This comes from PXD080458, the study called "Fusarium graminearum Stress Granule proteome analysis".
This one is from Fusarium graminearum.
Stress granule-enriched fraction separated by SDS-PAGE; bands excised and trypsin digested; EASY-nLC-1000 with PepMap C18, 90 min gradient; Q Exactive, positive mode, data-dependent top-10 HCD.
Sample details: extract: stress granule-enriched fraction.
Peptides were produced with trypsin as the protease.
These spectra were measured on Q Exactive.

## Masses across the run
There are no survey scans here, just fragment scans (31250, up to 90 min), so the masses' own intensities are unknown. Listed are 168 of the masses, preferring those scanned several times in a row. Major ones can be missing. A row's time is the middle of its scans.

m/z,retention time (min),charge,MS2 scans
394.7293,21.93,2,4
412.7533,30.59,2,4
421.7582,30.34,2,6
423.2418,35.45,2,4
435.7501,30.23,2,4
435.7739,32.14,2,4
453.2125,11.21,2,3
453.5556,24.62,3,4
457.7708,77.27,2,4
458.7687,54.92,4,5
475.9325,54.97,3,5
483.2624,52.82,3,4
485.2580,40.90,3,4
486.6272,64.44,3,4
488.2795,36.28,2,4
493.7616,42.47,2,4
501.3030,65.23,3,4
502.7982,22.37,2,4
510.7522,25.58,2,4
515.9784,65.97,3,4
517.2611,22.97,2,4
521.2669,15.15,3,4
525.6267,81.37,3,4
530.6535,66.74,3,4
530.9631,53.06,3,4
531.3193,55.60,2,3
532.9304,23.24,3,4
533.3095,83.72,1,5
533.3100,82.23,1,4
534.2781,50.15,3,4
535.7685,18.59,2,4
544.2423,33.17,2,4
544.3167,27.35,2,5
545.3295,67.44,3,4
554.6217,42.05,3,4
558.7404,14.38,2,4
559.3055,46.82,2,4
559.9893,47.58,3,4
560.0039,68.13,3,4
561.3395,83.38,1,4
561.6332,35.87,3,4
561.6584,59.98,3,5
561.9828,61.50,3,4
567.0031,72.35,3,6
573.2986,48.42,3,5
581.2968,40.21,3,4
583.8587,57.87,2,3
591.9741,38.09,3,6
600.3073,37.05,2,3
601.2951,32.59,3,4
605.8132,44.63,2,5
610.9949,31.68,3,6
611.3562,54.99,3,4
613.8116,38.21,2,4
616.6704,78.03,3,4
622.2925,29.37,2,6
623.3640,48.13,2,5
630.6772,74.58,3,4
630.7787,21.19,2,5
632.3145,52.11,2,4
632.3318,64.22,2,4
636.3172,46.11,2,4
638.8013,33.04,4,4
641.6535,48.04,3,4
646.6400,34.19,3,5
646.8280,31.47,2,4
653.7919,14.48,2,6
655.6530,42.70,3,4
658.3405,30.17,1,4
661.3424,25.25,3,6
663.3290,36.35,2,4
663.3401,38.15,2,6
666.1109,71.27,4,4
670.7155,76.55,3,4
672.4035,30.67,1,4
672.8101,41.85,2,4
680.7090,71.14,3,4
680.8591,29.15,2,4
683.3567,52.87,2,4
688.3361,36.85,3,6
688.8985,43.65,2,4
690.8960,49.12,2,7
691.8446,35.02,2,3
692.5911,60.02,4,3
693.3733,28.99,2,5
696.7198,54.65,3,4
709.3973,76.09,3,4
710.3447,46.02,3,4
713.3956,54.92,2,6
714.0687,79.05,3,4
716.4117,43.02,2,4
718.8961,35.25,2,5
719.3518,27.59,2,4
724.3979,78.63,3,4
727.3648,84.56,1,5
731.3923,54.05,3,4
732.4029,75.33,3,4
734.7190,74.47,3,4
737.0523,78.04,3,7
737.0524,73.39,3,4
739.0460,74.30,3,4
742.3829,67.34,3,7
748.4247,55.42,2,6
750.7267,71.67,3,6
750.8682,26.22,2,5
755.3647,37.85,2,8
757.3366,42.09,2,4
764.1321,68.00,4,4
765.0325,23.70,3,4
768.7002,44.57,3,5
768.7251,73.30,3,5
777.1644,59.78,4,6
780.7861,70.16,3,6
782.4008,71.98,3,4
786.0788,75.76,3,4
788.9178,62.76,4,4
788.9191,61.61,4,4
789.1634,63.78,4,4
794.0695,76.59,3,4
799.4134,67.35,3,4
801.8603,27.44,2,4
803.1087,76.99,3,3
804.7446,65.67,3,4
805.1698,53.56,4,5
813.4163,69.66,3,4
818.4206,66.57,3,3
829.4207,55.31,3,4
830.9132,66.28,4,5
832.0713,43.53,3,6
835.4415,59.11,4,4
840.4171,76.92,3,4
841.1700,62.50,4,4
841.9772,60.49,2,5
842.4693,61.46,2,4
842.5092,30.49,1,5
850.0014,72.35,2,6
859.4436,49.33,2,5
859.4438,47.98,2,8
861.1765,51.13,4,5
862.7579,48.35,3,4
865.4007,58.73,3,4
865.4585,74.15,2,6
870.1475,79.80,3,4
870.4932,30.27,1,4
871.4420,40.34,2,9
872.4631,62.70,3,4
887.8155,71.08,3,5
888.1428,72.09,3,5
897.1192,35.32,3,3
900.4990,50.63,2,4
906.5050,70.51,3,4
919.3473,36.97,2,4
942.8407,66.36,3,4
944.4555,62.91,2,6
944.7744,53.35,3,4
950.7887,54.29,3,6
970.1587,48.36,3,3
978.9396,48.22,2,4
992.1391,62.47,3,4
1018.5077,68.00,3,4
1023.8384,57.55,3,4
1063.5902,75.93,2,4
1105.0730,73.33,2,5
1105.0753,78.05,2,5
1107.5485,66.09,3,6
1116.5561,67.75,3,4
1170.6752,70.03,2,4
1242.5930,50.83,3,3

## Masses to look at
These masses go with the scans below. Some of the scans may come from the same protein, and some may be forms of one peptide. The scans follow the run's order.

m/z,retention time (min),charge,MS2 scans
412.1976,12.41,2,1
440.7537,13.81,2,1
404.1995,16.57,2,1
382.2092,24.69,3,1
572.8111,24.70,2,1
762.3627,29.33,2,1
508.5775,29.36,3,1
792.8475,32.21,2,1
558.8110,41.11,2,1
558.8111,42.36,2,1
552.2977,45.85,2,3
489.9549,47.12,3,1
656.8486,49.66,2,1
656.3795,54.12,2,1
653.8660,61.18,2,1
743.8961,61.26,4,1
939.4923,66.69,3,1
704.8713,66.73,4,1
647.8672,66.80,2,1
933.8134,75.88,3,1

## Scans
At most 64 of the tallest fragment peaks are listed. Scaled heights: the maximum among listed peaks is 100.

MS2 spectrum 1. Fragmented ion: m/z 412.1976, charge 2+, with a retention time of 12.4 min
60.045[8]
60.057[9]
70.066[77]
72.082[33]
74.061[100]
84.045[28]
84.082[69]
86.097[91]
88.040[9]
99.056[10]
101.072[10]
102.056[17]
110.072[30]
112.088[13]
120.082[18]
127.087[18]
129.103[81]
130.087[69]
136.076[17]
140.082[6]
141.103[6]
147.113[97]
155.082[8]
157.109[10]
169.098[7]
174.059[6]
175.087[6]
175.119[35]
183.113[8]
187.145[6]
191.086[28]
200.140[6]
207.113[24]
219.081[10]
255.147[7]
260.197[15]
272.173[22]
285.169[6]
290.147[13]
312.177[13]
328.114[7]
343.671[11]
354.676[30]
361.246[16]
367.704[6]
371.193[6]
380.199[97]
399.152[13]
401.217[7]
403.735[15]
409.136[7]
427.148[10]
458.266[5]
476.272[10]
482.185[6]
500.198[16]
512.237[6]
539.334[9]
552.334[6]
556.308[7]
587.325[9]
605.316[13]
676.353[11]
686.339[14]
Ion assignments: y1 +K at 147.113, y2 +I at 260.197, y3 +T at 361.246, y4 +D at 476.272, y5 +E at 605.316, y6 +A at 676.353, b2 +M[Oxidation]A at 219.081, y1-H2O at 129.103, y1-NH3 at 130.087, y4-H2O at 458.266, b2-CH4SO at 155.082, b4-CH4SO at 399.152, b5-CH4SO at 500.198, a2 at 191.086, prec-CH4SO++ at 380.199, Imm-T at 74.061, Imm-E-H2O at 84.045, Imm-K-NH3 at 84.082, Imm-L/I at 86.097, Imm-D at 88.040, Imm-E at 102.056
Rank 1: M[Oxidation]AEDTIK
Probability correct: 0.98
Competing matches: none found
Source protein: Uncharacterized protein (FUG_LOCUS431686, A0A2H3FJ05, Gibberella zeae)

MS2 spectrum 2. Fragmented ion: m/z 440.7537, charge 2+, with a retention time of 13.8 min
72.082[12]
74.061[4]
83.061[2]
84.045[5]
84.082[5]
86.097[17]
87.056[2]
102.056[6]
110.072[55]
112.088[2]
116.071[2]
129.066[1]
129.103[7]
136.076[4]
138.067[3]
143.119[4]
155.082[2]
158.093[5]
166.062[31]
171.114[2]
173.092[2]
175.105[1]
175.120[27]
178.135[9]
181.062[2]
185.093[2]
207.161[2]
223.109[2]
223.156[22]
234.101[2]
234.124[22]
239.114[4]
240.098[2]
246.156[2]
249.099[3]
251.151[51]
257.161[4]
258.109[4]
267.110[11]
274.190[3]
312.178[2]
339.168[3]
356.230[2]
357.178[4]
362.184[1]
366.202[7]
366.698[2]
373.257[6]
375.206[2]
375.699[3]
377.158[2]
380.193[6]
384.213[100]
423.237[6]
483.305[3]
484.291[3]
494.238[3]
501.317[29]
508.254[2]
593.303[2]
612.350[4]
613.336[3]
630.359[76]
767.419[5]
Ion assignments: y1 +R at 175.120, y2 +V at 274.190, y3 +V at 373.257, y4 +Q at 501.317, y5 +E at 630.359, y6 +H at 767.419, y6++ at 384.213, b2 +LH at 251.151, b3 +E at 380.193, b4 +Q at 508.254, y1-NH3 at 158.093, y2-NH3 at 257.161, y3-NH3 at 356.230, y4-H2O at 483.305, y4-NH3 at 484.291, y5-H2O at 612.350, y5-NH3 at 613.336, y6-H2O++ at 375.206, y6-NH3++ at 375.699, b3-H2O at 362.184, a2 at 223.156, internal-HE-CO at 239.114, internal-EQ-H2O at 240.098, internal-HE-H2O at 249.099, internal-EQ at 258.109, internal-HE at 267.110, internal-EQV-H2O at 339.168, internal-EQV at 357.178, internal-HEQV at 494.238, Imm-V at 72.082, Imm-E-H2O at 84.045, Imm-L/I at 86.097, Imm-E at 102.056, Imm-H at 110.072, Imm-R-NH3 at 112.088
Rank 1: LHEQVVR
Probability correct: 0.99
Competing matches: none found
Source protein: Uncharacterized protein (FUG_LOCUS431686, A0A2H3FJ05, Gibberella zeae)

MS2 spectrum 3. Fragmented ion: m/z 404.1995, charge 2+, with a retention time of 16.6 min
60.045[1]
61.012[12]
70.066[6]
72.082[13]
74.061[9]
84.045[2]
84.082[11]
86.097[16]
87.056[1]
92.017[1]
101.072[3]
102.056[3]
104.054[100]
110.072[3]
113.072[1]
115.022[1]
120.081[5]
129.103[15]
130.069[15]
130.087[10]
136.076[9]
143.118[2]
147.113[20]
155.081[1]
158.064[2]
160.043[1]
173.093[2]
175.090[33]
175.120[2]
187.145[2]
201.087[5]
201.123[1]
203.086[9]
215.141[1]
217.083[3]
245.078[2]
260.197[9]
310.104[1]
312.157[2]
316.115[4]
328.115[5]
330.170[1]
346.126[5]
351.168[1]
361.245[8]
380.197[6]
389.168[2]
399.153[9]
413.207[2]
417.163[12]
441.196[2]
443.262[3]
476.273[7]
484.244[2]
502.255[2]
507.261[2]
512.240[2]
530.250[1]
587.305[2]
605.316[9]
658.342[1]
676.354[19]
Against scan 1, this peptide measures about 16.00 Da lighter. Shared peaks include scan 1's y1, y2, y3, y4, y5 and y6. Shifted by that mass: that scan's b2 to 203.086.
Ion assignments: y1 +K at 147.113, y2 +I at 260.197, y3 +T at 361.245, y4 +D at 476.273, y5 +E at 605.316, y6 +A at 676.354, b2 +MA at 203.086, y1-H2O at 129.103, y1-NH3 at 130.087, y5-H2O at 587.305, y6-H2O at 658.342, y6-NH3++ at 330.170, a2 at 175.090, internal-AE-CO at 173.093, internal-TI-CO at 187.145, internal-AE at 201.087, internal-TI at 215.141, internal-DT at 217.083, internal-ED at 245.078, internal-AED at 316.115, internal-EDT-H2O at 328.115, internal-EDT at 346.126, internal-AEDT at 417.163, Imm-T at 74.061, Imm-E-H2O at 84.045, Imm-K-NH3 at 84.082, Imm-L/I at 86.097, Imm-E at 102.056, Imm-M at 104.054
Rank 1: MAEDTIK
Probability correct: 0.98
Competing matches: none found
Source protein: Uncharacterized protein (FUG_LOCUS431686, A0A2H3FJ05, Gibberella zeae)

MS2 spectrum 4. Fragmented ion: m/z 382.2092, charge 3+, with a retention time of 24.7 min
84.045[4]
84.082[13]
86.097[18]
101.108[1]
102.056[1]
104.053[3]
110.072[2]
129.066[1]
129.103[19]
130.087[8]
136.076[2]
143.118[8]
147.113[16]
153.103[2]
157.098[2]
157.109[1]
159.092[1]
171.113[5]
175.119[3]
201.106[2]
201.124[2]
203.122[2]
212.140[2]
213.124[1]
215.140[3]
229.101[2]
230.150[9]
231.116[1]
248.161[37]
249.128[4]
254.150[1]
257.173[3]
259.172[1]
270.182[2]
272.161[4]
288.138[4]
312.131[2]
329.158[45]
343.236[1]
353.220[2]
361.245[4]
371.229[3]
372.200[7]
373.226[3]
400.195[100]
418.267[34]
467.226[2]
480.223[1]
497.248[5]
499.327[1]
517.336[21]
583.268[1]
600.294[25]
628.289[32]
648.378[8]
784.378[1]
Ion assignments: y1 +K at 147.113, y2 +T at 248.161, y3 +I at 361.245, y4 +G at 418.267, y5 +V at 517.336, y5++ at 259.172, y6 +M at 648.378, b3 +RGD at 329.158, b4 +A at 400.195, b5 +P at 497.248, b5++ at 249.128, b6 +M at 628.289, b8 +VG at 784.378, y1-H2O at 129.103, y1-NH3 at 130.087, y2-H2O at 230.150, y3-H2O at 343.236, y4-NH3++ at 201.124, y5-H2O at 499.327, b3-NH3 at 312.131, b5-NH3 at 480.223, a4 at 372.200, a6 at 600.294, internal-GI-CO at 143.118, internal-VG at 157.098, internal-GI at 171.113, internal-PM-CO at 201.106, internal-MV-CO at 203.122, internal-IT at 215.140, internal-PM at 229.101, internal-MV at 231.116, internal-GIT-H2O at 254.150, internal-VGI at 270.182, internal-GIT at 272.161, internal-MVG at 288.138, internal-VGIT at 371.229, Imm-K-NH3 at 84.082, Imm-L/I at 86.097, Imm-K at 101.108, Imm-M at 104.053
Rank 1: RGDAPMVGITK
Probability correct: 0.99
Competing matches: none found
Source protein: Uncharacterized protein (FUG_LOCUS431686, A0A2H3FJ05, Gibberella zeae)

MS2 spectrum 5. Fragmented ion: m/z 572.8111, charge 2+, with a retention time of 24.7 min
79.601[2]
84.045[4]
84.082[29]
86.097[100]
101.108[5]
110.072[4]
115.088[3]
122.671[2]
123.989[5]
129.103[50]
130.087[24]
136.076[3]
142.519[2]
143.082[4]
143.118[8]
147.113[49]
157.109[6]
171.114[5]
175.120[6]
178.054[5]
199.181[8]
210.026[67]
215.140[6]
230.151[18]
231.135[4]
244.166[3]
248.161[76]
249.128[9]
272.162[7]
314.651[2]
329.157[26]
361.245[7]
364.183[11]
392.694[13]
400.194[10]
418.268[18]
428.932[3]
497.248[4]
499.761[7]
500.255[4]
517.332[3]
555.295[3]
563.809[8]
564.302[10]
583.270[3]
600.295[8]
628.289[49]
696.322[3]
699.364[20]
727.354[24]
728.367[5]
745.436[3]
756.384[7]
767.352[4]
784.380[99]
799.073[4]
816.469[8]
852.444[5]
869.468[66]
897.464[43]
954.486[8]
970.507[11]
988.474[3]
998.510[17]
Same neutral mass as scan 4, at another charge and at about the same time. Recurring here: that scan's b5++, b6, b8, y1, y2, y3, y4 and y5.
Ion assignments: y1 +K at 147.113, y2 +T at 248.161, y3 +I at 361.245, y4 +G at 418.268, y5 +V at 517.332, y7 +PM at 745.436, y8 +A at 816.469, b3 +RGD at 329.157, b4 +A at 400.194, b5 +P at 497.248, b5++ at 249.128, b6 +M at 628.289, b6++ at 314.651, b7 +V at 727.354, b7++ at 364.183, b8 +G at 784.380, b8++ at 392.694, b9 +I at 897.464, b10 +T at 998.510, b10++ at 499.761, y1-H2O at 129.103, y1-NH3 at 130.087, y2-H2O at 230.151, y2-NH3 at 231.135, y10-H2O at 970.507, b8-NH3 at 767.352, a6 at 600.295, a7 at 699.364, a8 at 756.384, a9 at 869.468, prec-H2O++ at 563.809, prec-NH3++ at 564.302, internal-GI-CO at 143.118, internal-GI at 171.114, internal-IT at 215.140, internal-GIT at 272.162, Imm-K-NH3 at 84.082, Imm-L/I at 86.097, Imm-K at 101.108
Rank 1: RGDAPMVGITK
Probability correct: 0.99
Competing matches: none found
Source protein: Uncharacterized protein (FUG_LOCUS431686, A0A2H3FJ05, Gibberella zeae)

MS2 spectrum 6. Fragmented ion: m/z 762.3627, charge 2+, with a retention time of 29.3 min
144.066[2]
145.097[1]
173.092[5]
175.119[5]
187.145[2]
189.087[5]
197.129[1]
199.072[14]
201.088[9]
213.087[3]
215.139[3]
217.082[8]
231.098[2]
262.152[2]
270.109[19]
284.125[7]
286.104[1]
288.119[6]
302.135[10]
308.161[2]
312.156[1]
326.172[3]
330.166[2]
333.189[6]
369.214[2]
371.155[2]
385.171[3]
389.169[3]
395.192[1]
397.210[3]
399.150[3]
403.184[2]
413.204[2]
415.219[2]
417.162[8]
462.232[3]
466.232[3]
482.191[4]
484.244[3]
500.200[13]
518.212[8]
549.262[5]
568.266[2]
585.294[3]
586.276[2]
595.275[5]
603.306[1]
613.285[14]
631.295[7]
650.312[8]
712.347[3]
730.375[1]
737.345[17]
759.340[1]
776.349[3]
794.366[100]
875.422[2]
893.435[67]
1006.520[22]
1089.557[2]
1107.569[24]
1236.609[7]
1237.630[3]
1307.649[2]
Ion assignments: y1 +R at 175.119, y2 +S at 262.152, y3 +A at 333.189, y4 +E at 462.232, y5 +S at 549.262, y6 +T at 650.312, y7 +S at 737.345, y8 +G at 794.366, y9 +V at 893.435, y10 +L at 1006.520, y11 +T at 1107.569, y12 +E at 1236.609, y13 +A at 1307.649, b2 +DT at 217.082, b3 +A at 288.119, b4 +E at 417.162, b5 +T at 518.212, b6 +L at 631.295, y8-H2O at 776.349, y8-NH3++ at 389.169, y9-H2O at 875.422, y11-H2O at 1089.557, b2-H2O at 199.072, b3-H2O at 270.109, b4-H2O at 399.150, b5-H2O at 500.200, b6-H2O at 613.285, b7-H2O at 712.347, a2 at 189.087, internal-TA-CO at 145.097, internal-TA at 173.092, internal-TL-CO at 187.145, internal-TL-H2O at 197.129, internal-AE at 201.088, internal-ET-H2O at 213.087, internal-TL at 215.139, internal-ET at 231.098, internal-TAE-H2O at 284.125, internal-TAE at 302.135, internal-TAET at 403.184, internal-AETL at 415.219
Rank 1: DTAETLVGSTSEASR
Probability correct: 0.99
Competing matches: none found
Source protein: Uncharacterized protein (FUG_LOCUS431686, A0A2H3FJ05, Gibberella zeae)

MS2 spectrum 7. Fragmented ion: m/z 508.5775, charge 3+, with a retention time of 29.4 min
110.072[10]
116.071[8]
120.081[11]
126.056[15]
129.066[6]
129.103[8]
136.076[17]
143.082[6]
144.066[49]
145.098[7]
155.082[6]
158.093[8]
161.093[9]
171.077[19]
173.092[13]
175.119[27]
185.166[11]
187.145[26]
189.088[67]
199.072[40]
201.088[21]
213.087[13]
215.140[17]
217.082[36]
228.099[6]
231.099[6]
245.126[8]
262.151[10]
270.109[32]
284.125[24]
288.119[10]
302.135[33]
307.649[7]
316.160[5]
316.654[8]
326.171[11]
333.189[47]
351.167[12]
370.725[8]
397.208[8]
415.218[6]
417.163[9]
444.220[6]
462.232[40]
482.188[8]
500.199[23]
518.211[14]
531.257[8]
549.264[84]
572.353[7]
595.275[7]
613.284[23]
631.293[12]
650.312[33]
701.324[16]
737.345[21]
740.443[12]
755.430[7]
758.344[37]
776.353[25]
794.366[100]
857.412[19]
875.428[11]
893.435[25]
The same neutral mass as scan 6, in a different charge state and at about the same time. Shared peaks include scan 6's y2, y3, y4, y5, y6, y7, y8 and y9.
Ion assignments: y1 +R at 175.119, y2 +S at 262.151, y3 +A at 333.189, y4 +E at 462.232, y5 +S at 549.264, y6 +T at 650.312, y7 +S at 737.345, y8 +G at 794.366, y9 +V at 893.435, b2 +DT at 217.082, b3 +A at 288.119, b4 +E at 417.163, b5 +T at 518.211, b6 +L at 631.293, y1-NH3 at 158.093, y2-NH3 at 245.126, y3-NH3 at 316.160, y4-H2O at 444.220, y5-H2O at 531.257, y6-H2O++ at 316.654, y8-H2O at 776.353, y9-H2O at 875.428, b2-H2O at 199.072, b3-H2O at 270.109, b5-H2O at 500.199, b6-H2O at 613.284, a2 at 189.088, internal-TA-CO at 145.098, internal-TA-H2O at 155.082, internal-TA at 173.092, internal-TL-CO at 187.145, internal-AE at 201.088, internal-ET-H2O at 213.087, internal-TL at 215.140, internal-ET at 231.099, internal-TAE-H2O at 284.125, internal-TAE at 302.135, internal-AETL at 415.218
Rank 1: DTAETLVGSTSEASR
Probability correct: 0.99
Competing matches: none found
Source protein: Uncharacterized protein (FUG_LOCUS431686, A0A2H3FJ05, Gibberella zeae)

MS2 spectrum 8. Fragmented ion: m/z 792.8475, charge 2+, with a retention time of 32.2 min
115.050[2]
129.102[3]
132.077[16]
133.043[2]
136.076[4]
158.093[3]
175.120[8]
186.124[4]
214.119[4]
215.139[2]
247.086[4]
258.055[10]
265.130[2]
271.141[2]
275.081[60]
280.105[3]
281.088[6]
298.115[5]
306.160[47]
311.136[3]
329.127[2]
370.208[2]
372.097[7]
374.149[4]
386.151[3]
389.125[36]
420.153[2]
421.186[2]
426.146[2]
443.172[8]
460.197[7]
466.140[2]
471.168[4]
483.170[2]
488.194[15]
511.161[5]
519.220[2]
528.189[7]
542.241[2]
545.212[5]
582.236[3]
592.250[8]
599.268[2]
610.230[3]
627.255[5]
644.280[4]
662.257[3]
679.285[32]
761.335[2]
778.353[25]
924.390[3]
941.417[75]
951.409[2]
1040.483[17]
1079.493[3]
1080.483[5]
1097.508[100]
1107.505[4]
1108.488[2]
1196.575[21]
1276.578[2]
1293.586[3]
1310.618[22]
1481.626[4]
Ion assignments: y1 +R at 175.120, y2 +M at 306.160, y3 +D at 421.186, y5 +GN at 592.250, y6 +S at 679.285, y7 +V at 778.353, y8 +Y at 941.417, y9 +V at 1040.483, y10 +G at 1097.508, y11 +V at 1196.575, y12 +N at 1310.618, b2 +NC[Carbamidomethyl] at 275.081, b3 +N at 389.125, b4 +V at 488.194, b5 +G at 545.212, b6 +V at 644.280, y1-NH3 at 158.093, y6-NH3 at 662.257, y8-NH3 at 924.390, y10-H2O at 1079.493, y10-NH3 at 1080.483, y12-NH3 at 1293.586, b2-NH3 at 258.055, b3-NH3 at 372.097, b4-NH3 at 471.168, b5-NH3 at 528.189, b6-NH3 at 627.255, a2 at 247.086, a4 at 460.197, internal-NV-CO at 186.124, internal-NV at 214.119, internal-NVG at 271.141, internal-NVGV at 370.208, internal-C[Carbamidomethyl]NV at 374.149, Imm-C(cam) at 133.043, Imm-Y at 136.076
Rank 1: NC[Carbamidomethyl]NVGVYVSGNDMR
Probability correct: 0.99
Competing matches: none found
Source protein: Uncharacterized protein (FUG_LOCUS431686, A0A2H3FJ05, Gibberella zeae)

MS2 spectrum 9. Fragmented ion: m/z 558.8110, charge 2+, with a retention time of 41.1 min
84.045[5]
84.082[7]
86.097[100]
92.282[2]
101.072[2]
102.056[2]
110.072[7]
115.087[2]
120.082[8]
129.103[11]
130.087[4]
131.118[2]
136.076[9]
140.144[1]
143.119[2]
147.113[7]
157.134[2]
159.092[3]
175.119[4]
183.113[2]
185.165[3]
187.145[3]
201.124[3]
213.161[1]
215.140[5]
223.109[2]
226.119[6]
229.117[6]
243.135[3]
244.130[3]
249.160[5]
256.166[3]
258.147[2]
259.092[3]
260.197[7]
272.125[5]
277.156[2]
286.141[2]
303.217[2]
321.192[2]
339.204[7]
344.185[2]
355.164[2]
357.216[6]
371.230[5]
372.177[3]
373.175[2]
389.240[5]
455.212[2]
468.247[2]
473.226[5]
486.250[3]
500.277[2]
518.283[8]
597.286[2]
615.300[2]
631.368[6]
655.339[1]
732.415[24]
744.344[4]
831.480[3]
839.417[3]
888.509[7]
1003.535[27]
Ion assignments: y1 +K at 147.113, y2 +L at 260.197, y3 +E at 389.240, y4 +E at 518.283, y5 +L at 631.368, y6 +T at 732.415, y7 +V at 831.480, y8 +G at 888.509, y9 +D at 1003.535, b2 +LD at 229.117, b3 +G at 286.141, y1-H2O at 129.103, y1-NH3 at 130.087, y3-H2O at 371.230, y4-H2O at 500.277, b5-H2O at 468.247, b8-H2O at 839.417, a2 at 201.124, a3 at 258.147, internal-TL-CO at 187.145, internal-TL at 215.140, internal-LE at 243.135, internal-EE at 259.092, internal-DGV at 272.125, internal-TLE at 344.185, internal-LEE at 372.177, internal-DGVT at 373.175, internal-TLEE at 473.226, Imm-E-H2O at 84.045, Imm-K-NH3 at 84.082, Imm-L/I at 86.097, Imm-E at 102.056
Rank 1: LDGVTLEELK
Probability correct: 0.99
Competing matches: none found
Source protein: Uncharacterized protein (FUG_LOCUS431686, A0A2H3FJ05, Gibberella zeae)

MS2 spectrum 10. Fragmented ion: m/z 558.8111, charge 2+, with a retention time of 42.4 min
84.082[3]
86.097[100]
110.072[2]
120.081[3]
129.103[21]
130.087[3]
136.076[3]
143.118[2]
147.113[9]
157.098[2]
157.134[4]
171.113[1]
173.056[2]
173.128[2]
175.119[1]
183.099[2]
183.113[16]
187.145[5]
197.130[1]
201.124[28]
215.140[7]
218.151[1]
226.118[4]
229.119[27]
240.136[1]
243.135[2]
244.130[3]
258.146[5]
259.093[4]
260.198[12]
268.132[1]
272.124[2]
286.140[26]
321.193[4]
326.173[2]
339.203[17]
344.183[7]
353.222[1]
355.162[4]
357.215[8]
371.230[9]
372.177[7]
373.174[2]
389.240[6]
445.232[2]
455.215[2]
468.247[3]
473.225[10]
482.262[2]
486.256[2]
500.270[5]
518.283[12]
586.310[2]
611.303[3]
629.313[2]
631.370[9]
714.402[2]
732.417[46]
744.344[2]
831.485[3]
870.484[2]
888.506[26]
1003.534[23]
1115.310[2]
Same precursor as scan 9. Recurring here: that scan's y2, y3, y4, y5, y6, y7, y8 and y9.
Ion assignments: y1 +K at 147.113, y2 +L at 260.198, y3 +E at 389.240, y4 +E at 518.283, y5 +L at 631.370, y6 +T at 732.417, y7 +V at 831.485, y8 +G at 888.506, y9 +D at 1003.534, b2 +LD at 229.119, b3 +G at 286.140, b5 +VT at 486.256, y1-H2O at 129.103, y1-NH3 at 130.087, y3-H2O at 371.230, y4-H2O at 500.270, y6-H2O at 714.402, b3-H2O at 268.132, b5-H2O at 468.247, a2 at 201.124, a3 at 258.146, internal-GV at 157.098, internal-DG at 173.056, internal-TL-CO at 187.145, internal-TL-H2O at 197.130, internal-TL at 215.140, internal-LE at 243.135, internal-EE at 259.093, internal-DGV at 272.124, internal-TLE-H2O at 326.173, internal-TLE at 344.183, internal-LEE at 372.177, internal-DGVT at 373.174, internal-TLEE at 473.225, Imm-K-NH3 at 84.082, Imm-L/I at 86.097
Rank 1: LDGVTLEELK
Probability correct: 0.99
Competing matches: none found
Source protein: Uncharacterized protein (FUG_LOCUS431686, A0A2H3FJ05, Gibberella zeae)

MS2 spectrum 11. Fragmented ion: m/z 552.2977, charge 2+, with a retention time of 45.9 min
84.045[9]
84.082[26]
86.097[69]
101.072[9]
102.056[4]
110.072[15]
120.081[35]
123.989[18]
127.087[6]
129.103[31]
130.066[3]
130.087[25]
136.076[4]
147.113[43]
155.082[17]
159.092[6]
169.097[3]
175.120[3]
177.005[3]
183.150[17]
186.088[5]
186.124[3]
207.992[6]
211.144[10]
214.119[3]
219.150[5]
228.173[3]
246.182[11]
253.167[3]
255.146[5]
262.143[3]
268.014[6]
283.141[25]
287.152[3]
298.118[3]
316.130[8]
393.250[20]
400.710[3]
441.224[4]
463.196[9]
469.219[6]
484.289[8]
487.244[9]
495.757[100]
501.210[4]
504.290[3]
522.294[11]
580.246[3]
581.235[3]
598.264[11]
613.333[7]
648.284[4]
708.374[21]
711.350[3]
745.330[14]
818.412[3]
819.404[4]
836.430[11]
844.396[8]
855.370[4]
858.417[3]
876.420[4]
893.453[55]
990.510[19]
Ion assignments: y1 +K at 147.113, y2 +V at 246.182, y3 +F at 393.250, y4 +E at 522.294, y5 +W at 708.374, y6 +Q at 836.430, y7 +G at 893.453, y8 +P at 990.510, y8++ at 495.757, b2 +LP at 211.144, b6 at 711.350, b7 +F at 858.417, y1-H2O at 129.103, y1-NH3 at 130.087, y2-H2O at 228.173, y6-NH3 at 819.404, y7-NH3 at 876.420, y8-NH3++ at 487.244, a2 at 183.150, internal-PG-CO at 127.087, internal-PG at 155.082, internal-GQ at 186.088, internal-PGQ at 283.141, internal-WE-H2O at 298.118, internal-WE at 316.130, internal-WEF at 463.196, internal-PGQW at 469.219, internal-GQWE at 501.210, internal-PGQWE at 598.264, internal-PGQWEF at 745.330, Imm-E-H2O at 84.045, Imm-K-NH3 at 84.082, Imm-L/I at 86.097, Imm-Q at 101.072, Imm-E at 102.056, Imm-F at 120.081, Imm-W at 159.092
Rank 1: LPGQWEFVK
Probability correct: 0.99
Competing matches: none found
Source protein: Uncharacterized protein (FUG_LOCUS431686, A0A2H3FJ05, Gibberella zeae)

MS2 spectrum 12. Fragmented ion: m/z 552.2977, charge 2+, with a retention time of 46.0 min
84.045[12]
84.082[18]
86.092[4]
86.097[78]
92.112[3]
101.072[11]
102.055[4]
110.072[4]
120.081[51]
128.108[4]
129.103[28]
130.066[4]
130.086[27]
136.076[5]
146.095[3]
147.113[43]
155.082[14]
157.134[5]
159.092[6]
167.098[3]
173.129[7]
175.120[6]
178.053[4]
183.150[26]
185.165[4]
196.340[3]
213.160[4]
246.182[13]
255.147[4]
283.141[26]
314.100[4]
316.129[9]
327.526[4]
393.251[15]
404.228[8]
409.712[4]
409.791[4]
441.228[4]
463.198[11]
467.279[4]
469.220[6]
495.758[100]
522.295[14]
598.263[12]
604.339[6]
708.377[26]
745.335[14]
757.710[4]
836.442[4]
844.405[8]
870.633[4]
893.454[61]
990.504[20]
The same precursor as scan 11 and at about the same time. Recurring here: scan 11's y1, y2, y3, y4, y5, y7, y8 and y8++.
Ion assignments: y1 +K at 147.113, y2 +V at 246.182, y3 +F at 393.251, y4 +E at 522.295, y5 +W at 708.377, y7 +GQ at 893.454, y8 +P at 990.504, y8++ at 495.758, y1-H2O at 129.103, y1-NH3 at 130.086, y6-H2O++ at 409.712, a2 at 183.150, internal-PG at 155.082, internal-PGQ at 283.141, internal-WE at 316.129, internal-WEF at 463.198, internal-PGQW at 469.220, internal-PGQWE at 598.263, internal-PGQWEF at 745.335, Imm-E-H2O at 84.045, Imm-K-NH3 at 84.082, Imm-L/I at 86.097, Imm-Q at 101.072, Imm-E at 102.055, Imm-F at 120.081, Imm-W at 159.092
Rank 1: LPGQWEFVK
Probability correct: 0.99
Competing matches: none found
Source protein: Uncharacterized protein (FUG_LOCUS431686, A0A2H3FJ05, Gibberella zeae)

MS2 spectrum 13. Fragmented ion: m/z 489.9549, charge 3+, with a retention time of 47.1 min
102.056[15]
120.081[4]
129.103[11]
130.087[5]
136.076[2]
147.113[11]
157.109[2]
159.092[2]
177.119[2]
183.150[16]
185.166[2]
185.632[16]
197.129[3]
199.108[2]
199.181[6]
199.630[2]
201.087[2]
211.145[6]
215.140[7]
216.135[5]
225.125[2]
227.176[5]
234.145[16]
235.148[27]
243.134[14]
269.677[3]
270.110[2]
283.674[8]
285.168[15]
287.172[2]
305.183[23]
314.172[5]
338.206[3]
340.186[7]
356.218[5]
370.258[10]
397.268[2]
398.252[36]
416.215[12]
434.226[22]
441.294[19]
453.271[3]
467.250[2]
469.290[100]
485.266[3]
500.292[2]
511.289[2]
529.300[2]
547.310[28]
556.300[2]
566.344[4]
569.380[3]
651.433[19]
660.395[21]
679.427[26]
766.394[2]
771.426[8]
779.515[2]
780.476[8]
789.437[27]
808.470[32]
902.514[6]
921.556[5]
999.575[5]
Ion assignments: y1 +K at 147.113, y2 +S at 234.145, y3 +A at 305.183, y4 +E at 434.226, y5 +L at 547.310, y6 +L at 660.395, y7 +E at 789.437, y8 +I at 902.514, y9 +P at 999.575, y9++ at 500.292, b2 +RQ at 285.168, b3 +I at 398.252, b3++ at 199.630, b4 +A at 469.290, b4++ at 235.148, b5 +P at 566.344, b5++ at 283.674, b6 +I at 679.427, b7 +E at 808.470, b8 +L at 921.556, y1-H2O at 129.103, y1-NH3 at 130.087, y2-H2O at 216.135, y3-H2O at 287.172, y4-H2O at 416.215, y5-H2O at 529.300, y7-H2O at 771.426, a3 at 370.258, a4 at 441.294, a6 at 651.433, a7 at 780.476, internal-PI-CO at 183.150, internal-LL-CO at 199.181, internal-EA at 201.087, internal-PI at 211.145, internal-IE-CO at 215.140, internal-IE-H2O at 225.125, internal-LL at 227.176, internal-IE at 243.134, internal-LEA at 314.172, internal-IEL-H2O at 338.206, internal-PIE at 340.186, internal-IEL at 356.218, internal-PIEL at 453.271, Imm-E at 102.056
Rank 1: RQIAPIELLEASK
Probability correct: 0.99
Competing matches: none found
Source protein: Uncharacterized protein (FUG_LOCUS431686, A0A2H3FJ05, Gibberella zeae)

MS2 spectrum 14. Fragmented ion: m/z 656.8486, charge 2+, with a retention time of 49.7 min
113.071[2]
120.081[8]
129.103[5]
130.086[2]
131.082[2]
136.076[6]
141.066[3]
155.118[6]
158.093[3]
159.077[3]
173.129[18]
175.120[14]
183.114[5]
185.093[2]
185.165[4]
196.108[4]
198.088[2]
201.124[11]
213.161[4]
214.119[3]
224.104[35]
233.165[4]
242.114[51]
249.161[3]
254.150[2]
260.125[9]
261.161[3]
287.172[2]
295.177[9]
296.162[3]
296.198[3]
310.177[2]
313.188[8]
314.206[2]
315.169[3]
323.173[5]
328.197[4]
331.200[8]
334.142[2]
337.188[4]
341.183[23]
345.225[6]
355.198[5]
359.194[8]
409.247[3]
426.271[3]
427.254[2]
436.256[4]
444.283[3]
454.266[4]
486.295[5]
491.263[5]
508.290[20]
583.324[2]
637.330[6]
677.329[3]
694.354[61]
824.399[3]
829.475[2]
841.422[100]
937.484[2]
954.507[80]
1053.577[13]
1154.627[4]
Ion assignments: y1 +R at 175.120, y3 +GL at 345.225, y4 +Y at 508.290, y5 +E at 637.330, y6 +G at 694.354, y7 +F at 841.422, y8 +L at 954.507, y9 +V at 1053.577, y10 +T at 1154.627, b2 +GT at 159.077, b3 +T at 260.125, b4 +V at 359.194, y1-NH3 at 158.093, y3-NH3 at 328.197, y4-NH3 at 491.263, y6-NH3 at 677.329, y7-NH3 at 824.399, y8-NH3 at 937.484, b2-H2O at 141.066, b3-H2O at 242.114, b4-H2O at 341.183, b5-H2O at 454.266, a2 at 131.082, a4 at 331.200, internal-TV-CO at 173.129, internal-TV-H2O at 183.114, internal-VL-CO at 185.165, internal-TV at 201.124, internal-VL at 213.161, internal-LF-CO at 233.165, internal-LF at 261.161, internal-TVL-H2O at 296.198, internal-TVL at 314.206, internal-FGE at 334.142, Imm-F at 120.081, Imm-Y at 136.076
Rank 1: GTTVLFGEYGLR
Probability correct: 0.99
Competing matches: none found
Source protein: Uncharacterized protein (FUG_LOCUS431686, A0A2H3FJ05, Gibberella zeae)

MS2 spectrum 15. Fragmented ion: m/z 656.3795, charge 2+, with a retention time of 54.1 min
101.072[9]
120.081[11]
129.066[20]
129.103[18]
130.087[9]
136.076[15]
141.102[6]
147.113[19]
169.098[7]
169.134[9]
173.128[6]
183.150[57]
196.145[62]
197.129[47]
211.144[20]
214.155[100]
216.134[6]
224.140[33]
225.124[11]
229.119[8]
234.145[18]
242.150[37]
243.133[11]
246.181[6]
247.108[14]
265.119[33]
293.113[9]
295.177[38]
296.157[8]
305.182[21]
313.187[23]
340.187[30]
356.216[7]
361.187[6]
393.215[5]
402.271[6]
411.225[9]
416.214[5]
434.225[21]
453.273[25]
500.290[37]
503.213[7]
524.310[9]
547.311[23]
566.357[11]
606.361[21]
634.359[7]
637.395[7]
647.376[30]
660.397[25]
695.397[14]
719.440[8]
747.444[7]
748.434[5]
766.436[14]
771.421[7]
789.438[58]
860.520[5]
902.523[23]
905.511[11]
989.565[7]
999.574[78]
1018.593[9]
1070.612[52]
Compared with scan 13, the neutral mass is about 156.10 Da lighter. Shared peaks include that scan's y3, y4, y5, y6, y7, y8, y9 and y9++. Moved by the same mass: scan 13's b3 to 242.150 (b2 here), b4 to 313.187 (b3 here).
Ion assignments: y1 +K at 147.113, y2 +S at 234.145, y3 +A at 305.182, y4 +E at 434.225, y5 +L at 547.311, y6 +L at 660.397, y7 +E at 789.438, y8 +I at 902.523, y9 +P at 999.574, y9++ at 500.290, y10 +A at 1070.612, b2 +QI at 242.150, b3 +A at 313.187, y1-H2O at 129.103, y1-NH3 at 130.087, y2-H2O at 216.134, y4-H2O at 416.214, y7-H2O at 771.421, b2-H2O at 224.140, b2-NH3 at 225.124, b3-H2O at 295.177, b4-NH3 at 393.215, b6-H2O at 634.359, b7-H2O at 747.444, b8-H2O at 860.520, b9-H2O at 989.565, a1 at 101.072, a2 at 214.155, prec-H2O++ at 647.376, internal-AP-CO at 141.102, internal-AP at 169.098, internal-PI-CO at 183.150, internal-PI at 211.144, internal-IE at 243.133, internal-PIE at 340.187, internal-IEL at 356.216, internal-APIE at 411.225, internal-PIEL at 453.273, internal-PIELL at 566.357, internal-PIELLE at 695.397
Rank 1: QIAPIELLEASK
Probability correct: 0.99
Competing matches: none found
Source protein: Uncharacterized protein (FUG_LOCUS431686, A0A2H3FJ05, Gibberella zeae)
Likely interfering peptide: EYLDAIGFGVVK/2 at m/z 655.85, with y2 at 246.181, b2 at 293.113, y4 at 402.271, y6 at 606.361, y9 at 905.511, y10 at 1018.593

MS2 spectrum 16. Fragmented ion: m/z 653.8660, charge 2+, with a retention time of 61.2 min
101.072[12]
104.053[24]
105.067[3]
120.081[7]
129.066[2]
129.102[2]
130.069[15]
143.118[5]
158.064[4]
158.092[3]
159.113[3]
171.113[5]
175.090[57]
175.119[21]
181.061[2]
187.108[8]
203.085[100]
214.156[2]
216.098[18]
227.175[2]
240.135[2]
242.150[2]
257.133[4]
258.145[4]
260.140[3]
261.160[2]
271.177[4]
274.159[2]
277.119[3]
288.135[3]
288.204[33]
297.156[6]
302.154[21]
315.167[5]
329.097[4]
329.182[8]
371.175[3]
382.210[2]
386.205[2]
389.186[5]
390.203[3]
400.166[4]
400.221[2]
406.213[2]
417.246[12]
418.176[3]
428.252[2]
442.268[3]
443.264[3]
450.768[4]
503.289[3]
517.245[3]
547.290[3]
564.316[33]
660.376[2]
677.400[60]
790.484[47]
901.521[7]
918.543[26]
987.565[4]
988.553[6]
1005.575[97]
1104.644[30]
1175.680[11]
Ion assignments: y1 +R at 175.119, y2 +I at 288.204, y3 +E at 417.246, y4 +F at 564.316, y5 +L at 677.400, y6 +I at 790.484, y7 +Q at 918.543, y8 +S at 1005.575, y8++ at 503.289, y9 +V at 1104.644, y10 +A at 1175.680, b2 +MA at 203.085, b3 +V at 302.154, b4 +S at 389.186, b5 +Q at 517.245, y1-NH3 at 158.092, y2-NH3 at 271.177, y3-NH3 at 400.221, y4-NH3 at 547.290, y5-NH3 at 660.376, y7-NH3 at 901.521, y7-H2O++ at 450.768, y8-H2O at 987.565, y8-NH3 at 988.553, b4-H2O at 371.175, a2 at 175.090, a3 at 274.159, internal-AV-CO at 143.118, internal-VS-CO at 159.113, internal-AV at 171.113, internal-VS at 187.108, internal-QI-CO at 214.156, internal-SQ at 216.098, internal-IL at 227.175, internal-AVS-H2O at 240.135, internal-QI at 242.150, internal-AVS at 258.145, internal-LF at 261.160, internal-FE at 277.119, internal-VSQ-H2O at 297.156, internal-VSQ at 315.167, internal-SQI at 329.182, internal-AVSQ at 386.205, internal-LFE at 390.203, internal-VSQI at 428.252, internal-SQIL at 442.268, Imm-Q at 101.072, Imm-M at 104.053, Imm-F at 120.081
Rank 1: MAVSQILFEIR
Probability correct: 0.99
Competing matches: none found
Source protein: Uncharacterized protein (FUG_LOCUS431686, A0A2H3FJ05, Gibberella zeae)

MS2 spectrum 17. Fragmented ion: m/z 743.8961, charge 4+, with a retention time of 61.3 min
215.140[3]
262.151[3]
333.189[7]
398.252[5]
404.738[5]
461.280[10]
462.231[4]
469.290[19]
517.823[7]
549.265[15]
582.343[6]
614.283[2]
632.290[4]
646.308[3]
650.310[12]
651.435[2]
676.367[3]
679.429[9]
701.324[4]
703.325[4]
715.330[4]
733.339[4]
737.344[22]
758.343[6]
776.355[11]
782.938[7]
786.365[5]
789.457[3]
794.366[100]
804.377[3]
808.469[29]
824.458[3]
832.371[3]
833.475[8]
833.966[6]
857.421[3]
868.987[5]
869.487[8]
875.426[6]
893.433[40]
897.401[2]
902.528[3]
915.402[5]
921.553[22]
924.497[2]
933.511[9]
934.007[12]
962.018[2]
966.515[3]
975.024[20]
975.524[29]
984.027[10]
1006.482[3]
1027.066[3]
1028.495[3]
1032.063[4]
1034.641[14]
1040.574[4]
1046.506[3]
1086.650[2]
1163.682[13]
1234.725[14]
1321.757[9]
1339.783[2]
Relative to scan 6, this peptide measures about 1448.84 Da heavier. The peaks in common include scan 6's y2, y3, y4, y5, y6, y7, y8 and y9.
Ion assignments: y2 +SR at 262.151, y3 +A at 333.189, y4 +E at 462.231, y5 +S at 549.265, y6 +T at 650.310, y7 +S at 737.344, y8 +G at 794.366, y9 +V at 893.433, b3 +RQI at 398.252, b4 +A at 469.290, b6 +PI at 679.429, b7 +E at 808.469, b7++ at 404.738, b8 +L at 921.553, b8++ at 461.280, b9 +L at 1034.641, b9++ at 517.823, b10 +E at 1163.682, b10++ at 582.343, b11 +A at 1234.725, b12 +S at 1321.757, b14++ +KD at 782.938, b15++ +T at 833.475, b16++ +A at 868.987, b17++ +E at 933.511, b18++ +T at 984.027, b19++ +L at 1040.574, y8-H2O at 776.355, y9-H2O at 875.426, b15-H2O++ at 824.458, b17-H2O++ at 924.497, b18-H2O++ at 975.024, b18-NH3++ at 975.524, b19-NH3++ at 1032.063, a6 at 651.435, internal-TL at 215.140, b16++ isotope at 869.487, b17++ isotope at 934.007
Rank 1: RQIAPIELLEASKDTAETLVGSTSEASR
Probability correct: 0.99
Competing matches: none found
Source protein: Uncharacterized protein (FUG_LOCUS431686, A0A2H3FJ05, Gibberella zeae)

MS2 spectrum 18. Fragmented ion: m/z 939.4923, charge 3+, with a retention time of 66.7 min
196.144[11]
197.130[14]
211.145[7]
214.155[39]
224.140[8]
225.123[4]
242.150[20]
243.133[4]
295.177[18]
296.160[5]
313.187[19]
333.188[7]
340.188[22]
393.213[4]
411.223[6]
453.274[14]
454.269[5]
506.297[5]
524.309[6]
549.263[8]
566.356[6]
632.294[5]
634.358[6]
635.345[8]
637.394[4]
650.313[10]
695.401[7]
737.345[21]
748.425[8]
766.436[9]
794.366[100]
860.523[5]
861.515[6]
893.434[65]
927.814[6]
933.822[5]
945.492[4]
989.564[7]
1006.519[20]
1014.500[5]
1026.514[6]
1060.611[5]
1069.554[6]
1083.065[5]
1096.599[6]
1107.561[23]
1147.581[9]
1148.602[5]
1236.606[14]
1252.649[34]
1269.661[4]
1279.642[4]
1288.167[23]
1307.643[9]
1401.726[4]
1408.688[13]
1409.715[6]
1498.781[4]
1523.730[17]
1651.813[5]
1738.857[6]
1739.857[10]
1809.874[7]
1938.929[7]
Compared with scan 17, this peptide measures about 156.10 Da lighter. Shared peaks include scan 17's y3, y5, y6, y7, y8 and y9. Moved by the same mass: scan 17's b3 to 242.150 (b2 here), b4 to 313.187 (b3 here).
Ion assignments: y3 +ASR at 333.188, y5 +SE at 549.263, y6 +T at 650.313, y7 +S at 737.345, y8 +G at 794.366, y9 +V at 893.434, y10 +L at 1006.519, y11 +T at 1107.561, y12 +E at 1236.606, y13 +A at 1307.643, y14 +T at 1408.688, y15 +D at 1523.730, y16 +K at 1651.813, y17 +S at 1738.857, y18 +A at 1809.874, y19 +E at 1938.929, y20++ +L at 1026.514, y21++ +L at 1083.065, y22++ +E at 1147.581, y24++ +PI at 1252.649, y25++ +A at 1288.167, b2 +QI at 242.150, b3 +A at 313.187, y6-H2O at 632.294, y25-NH3++ at 1279.642, b2-H2O at 224.140, b2-NH3 at 225.123, b3-H2O at 295.177, b3-NH3 at 296.160, b4-NH3 at 393.213, b5-NH3 at 506.297, b6-H2O at 634.358, b6-NH3 at 635.345, b7-NH3 at 748.425, b8-H2O at 860.523, b8-NH3 at 861.515, b9-H2O at 989.564, b10-H2O at 1060.611, b25-NH3++ at 1269.661, a2 at 214.155, prec-NH3+++ at 933.822, internal-PI at 211.145, internal-IE at 243.133, internal-PIE at 340.188, internal-APIE at 411.223, internal-PIEL at 453.274, internal-PIELL at 566.356, internal-PIELLE at 695.401, y17 isotope at 1739.857
Rank 1: QIAPIELLEASKDTAETLVGSTSEASR
Probability correct: 0.99
Competing matches: none found
Source protein: Uncharacterized protein (FUG_LOCUS431686, A0A2H3FJ05, Gibberella zeae)

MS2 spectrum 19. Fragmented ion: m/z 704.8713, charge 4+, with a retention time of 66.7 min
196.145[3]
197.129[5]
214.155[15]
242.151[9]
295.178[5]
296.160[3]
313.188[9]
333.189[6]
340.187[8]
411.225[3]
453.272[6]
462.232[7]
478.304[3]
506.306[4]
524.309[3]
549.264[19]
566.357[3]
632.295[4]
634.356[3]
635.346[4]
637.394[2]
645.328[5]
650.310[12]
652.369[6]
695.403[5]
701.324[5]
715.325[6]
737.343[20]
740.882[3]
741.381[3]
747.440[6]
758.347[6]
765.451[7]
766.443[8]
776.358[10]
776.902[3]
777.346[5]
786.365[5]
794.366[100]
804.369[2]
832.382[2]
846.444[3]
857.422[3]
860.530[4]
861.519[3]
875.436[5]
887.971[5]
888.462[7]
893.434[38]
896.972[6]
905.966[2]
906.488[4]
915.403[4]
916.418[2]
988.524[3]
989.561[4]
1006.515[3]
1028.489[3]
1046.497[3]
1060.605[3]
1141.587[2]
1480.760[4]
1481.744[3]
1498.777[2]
The same neutral mass as scan 18, at another charge and at about the same time. Shared peaks include scan 18's b3, y3, y5, y6, y7, y8, y9 and y10.
Ion assignments: y3 +ASR at 333.189, y4 +E at 462.232, y5 +S at 549.264, y6 +T at 650.310, y7 +S at 737.343, y8 +G at 794.366, y9 +V at 893.434, y10 +L at 1006.515, b2 +QI at 242.151, b3 +A at 313.188, b6 +PIE at 652.369, b7 +L at 765.451, y6-H2O at 632.295, y8-H2O at 776.358, y13-H2O++ at 645.328, b3-H2O at 295.178, b3-NH3 at 296.160, b6-H2O at 634.356, b6-NH3 at 635.346, b7-H2O at 747.440, b8-H2O at 860.530, b9-H2O at 989.561, b10-H2O at 1060.605, b16-H2O++ at 846.444, b17-H2O++ at 896.972, a2 at 214.155, internal-PIE at 340.187, internal-APIE at 411.225, internal-PIEL at 453.272, internal-PIELL at 566.357, internal-PIELLE at 695.403
Rank 1: QIAPIELLEASKDTAETLVGSTSEASR
Probability correct: 0.90
Competing matches: none found
Source protein: Uncharacterized protein (FUG_LOCUS431686, A0A2H3FJ05, Gibberella zeae)

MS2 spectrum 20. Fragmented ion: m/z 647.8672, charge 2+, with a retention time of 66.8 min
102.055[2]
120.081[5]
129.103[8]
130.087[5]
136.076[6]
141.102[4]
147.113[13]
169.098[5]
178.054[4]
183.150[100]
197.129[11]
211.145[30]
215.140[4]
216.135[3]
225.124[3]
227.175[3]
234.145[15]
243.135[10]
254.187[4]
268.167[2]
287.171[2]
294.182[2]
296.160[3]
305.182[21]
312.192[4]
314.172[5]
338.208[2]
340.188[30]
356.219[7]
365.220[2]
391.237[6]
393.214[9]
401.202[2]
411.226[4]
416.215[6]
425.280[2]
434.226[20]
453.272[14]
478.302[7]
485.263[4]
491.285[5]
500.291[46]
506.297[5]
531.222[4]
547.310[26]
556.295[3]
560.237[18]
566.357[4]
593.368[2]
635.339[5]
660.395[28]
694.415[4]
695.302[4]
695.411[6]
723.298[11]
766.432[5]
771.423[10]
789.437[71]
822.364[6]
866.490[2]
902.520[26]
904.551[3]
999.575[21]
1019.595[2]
Relative to scan 15, this peptide measures about 17.02 Da lighter. Recurring here: scan 15's y3, y4, y5, y6, y7, y8, y9 and y9++. Shifted by that mass: scan 15's b2 to 225.124, b3 to 296.160.
Ion assignments: y1 +K at 147.113, y2 +S at 234.145, y3 +A at 305.182, y4 +E at 434.226, y5 +L at 547.310, y6 +L at 660.395, y7 +E at 789.437, y8 +I at 902.520, y9 +P at 999.575, y9++ at 500.291, b2 +[Gln->pyro-Glu]-QI at 225.124, b3 +A at 296.160, b4 +P at 393.214, b5 +I at 506.297, b6 +E at 635.339, y1-H2O at 129.103, y1-NH3 at 130.087, y2-H2O at 216.135, y3-H2O at 287.171, y4-H2O at 416.215, y7-H2O at 771.423, y9-H2O++ at 491.285, a2 at 197.129, a3 at 268.167, a4 at 365.220, a5 at 478.302, internal-AP-CO at 141.102, internal-AP at 169.098, internal-PI-CO at 183.150, internal-PI at 211.145, internal-IE-CO at 215.140, internal-LL at 227.175, internal-IE at 243.135, internal-LEA at 314.172, internal-IEL-H2O at 338.208, internal-PIE at 340.188, internal-IEL at 356.219, internal-LEAS at 401.202, internal-APIE at 411.226, internal-PIEL at 453.272, internal-ELLE at 485.263, internal-PIELL at 566.357, Imm-E at 102.055
Rank 1: [Gln->pyro-Glu]-QIAPIELLEASK
Probability correct: 0.99
Competing matches: none found
Source protein: Uncharacterized protein (FUG_LOCUS431686, A0A2H3FJ05, Gibberella zeae)

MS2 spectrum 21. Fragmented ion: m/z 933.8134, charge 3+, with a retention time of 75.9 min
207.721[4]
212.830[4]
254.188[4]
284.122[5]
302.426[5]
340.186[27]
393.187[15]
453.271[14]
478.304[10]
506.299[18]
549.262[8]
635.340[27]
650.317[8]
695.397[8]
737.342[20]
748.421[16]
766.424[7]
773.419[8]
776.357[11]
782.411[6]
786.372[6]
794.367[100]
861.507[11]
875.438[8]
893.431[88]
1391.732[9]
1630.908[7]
Compared with scan 18, this peptide measures about 17.04 Da lighter. Shared peaks include scan 18's y5, y6, y7, y8 and y9.
Ion assignments: y5 at 549.262, y6 +T at 650.317, y7 +S at 737.342, y8 +G at 794.367, y9 +V at 893.431, b5 at 506.299, b6 +E at 635.340, b7 +L at 748.421, b8 +L at 861.507, b13 at 1391.732, b15++ +TA at 782.411, y8-H2O at 776.357, b15-H2O++ at 773.419, a5 at 478.304, internal-PIE at 340.186, internal-PIEL at 453.271, internal-PIELLE at 695.397
Rank 1: [Gln->pyro-Glu]-QIAPIELLEASKDTAETLVGSTSEASR
Probability correct: 0.90
Competing matches: none found
Source protein: Uncharacterized protein (FUG_LOCUS431686, A0A2H3FJ05, Gibberella zeae)

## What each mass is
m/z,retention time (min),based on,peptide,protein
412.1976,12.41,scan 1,M[Oxidation]AEDTIK,Uncharacterized protein (A0A2H3FJ05)
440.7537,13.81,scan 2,LHEQVVR,Uncharacterized protein (A0A2H3FJ05)
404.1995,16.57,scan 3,MAEDTIK,Uncharacterized protein (A0A2H3FJ05)
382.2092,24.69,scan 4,RGDAPMVGITK,Uncharacterized protein (A0A2H3FJ05)
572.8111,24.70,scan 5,RGDAPMVGITK,Uncharacterized protein (A0A2H3FJ05)
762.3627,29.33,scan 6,DTAETLVGSTSEASR,Uncharacterized protein (A0A2H3FJ05)
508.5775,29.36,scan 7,DTAETLVGSTSEASR,Uncharacterized protein (A0A2H3FJ05)
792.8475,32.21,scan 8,NC[Carbamidomethyl]NVGVYVSGNDMR,Uncharacterized protein (A0A2H3FJ05)
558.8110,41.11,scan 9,LDGVTLEELK,Uncharacterized protein (A0A2H3FJ05)
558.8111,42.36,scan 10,LDGVTLEELK,Uncharacterized protein (A0A2H3FJ05)
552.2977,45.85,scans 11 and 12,LPGQWEFVK,Uncharacterized protein (A0A2H3FJ05)
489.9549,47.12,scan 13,RQIAPIELLEASK,Uncharacterized protein (A0A2H3FJ05)
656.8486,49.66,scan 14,GTTVLFGEYGLR,Uncharacterized protein (A0A2H3FJ05)
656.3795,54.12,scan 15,QIAPIELLEASK,Uncharacterized protein (A0A2H3FJ05)
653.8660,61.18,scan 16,MAVSQILFEIR,Uncharacterized protein (A0A2H3FJ05)
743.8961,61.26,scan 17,RQIAPIELLEASKDTAETLVGSTSEASR,Uncharacterized protein (A0A2H3FJ05)
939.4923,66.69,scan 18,QIAPIELLEASKDTAETLVGSTSEASR,Uncharacterized protein (A0A2H3FJ05)
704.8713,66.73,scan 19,QIAPIELLEASKDTAETLVGSTSEASR,Uncharacterized protein (A0A2H3FJ05)
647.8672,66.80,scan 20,[Gln->pyro-Glu]-QIAPIELLEASK,Uncharacterized protein (A0A2H3FJ05)
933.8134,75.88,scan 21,[Gln->pyro-Glu]-QIAPIELLEASKDTAETLVGSTSEASR,Uncharacterized protein (A0A2H3FJ05)

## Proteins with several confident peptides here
- Scans 1, 2, 3, 4, 5, 6, 7, 8, 9, 10, 11, 12, 13, 14, 15, 16, 17, 18, 19, 20 and 21: 13 peptides of Uncharacterized protein (FUG_LOCUS431686, A0A2H3FJ05, Gibberella zeae). These scans cover residues 86-97, 112-118, 133-146, 161-171, 174-180, 190-219 and 223-250 of its 252 residues.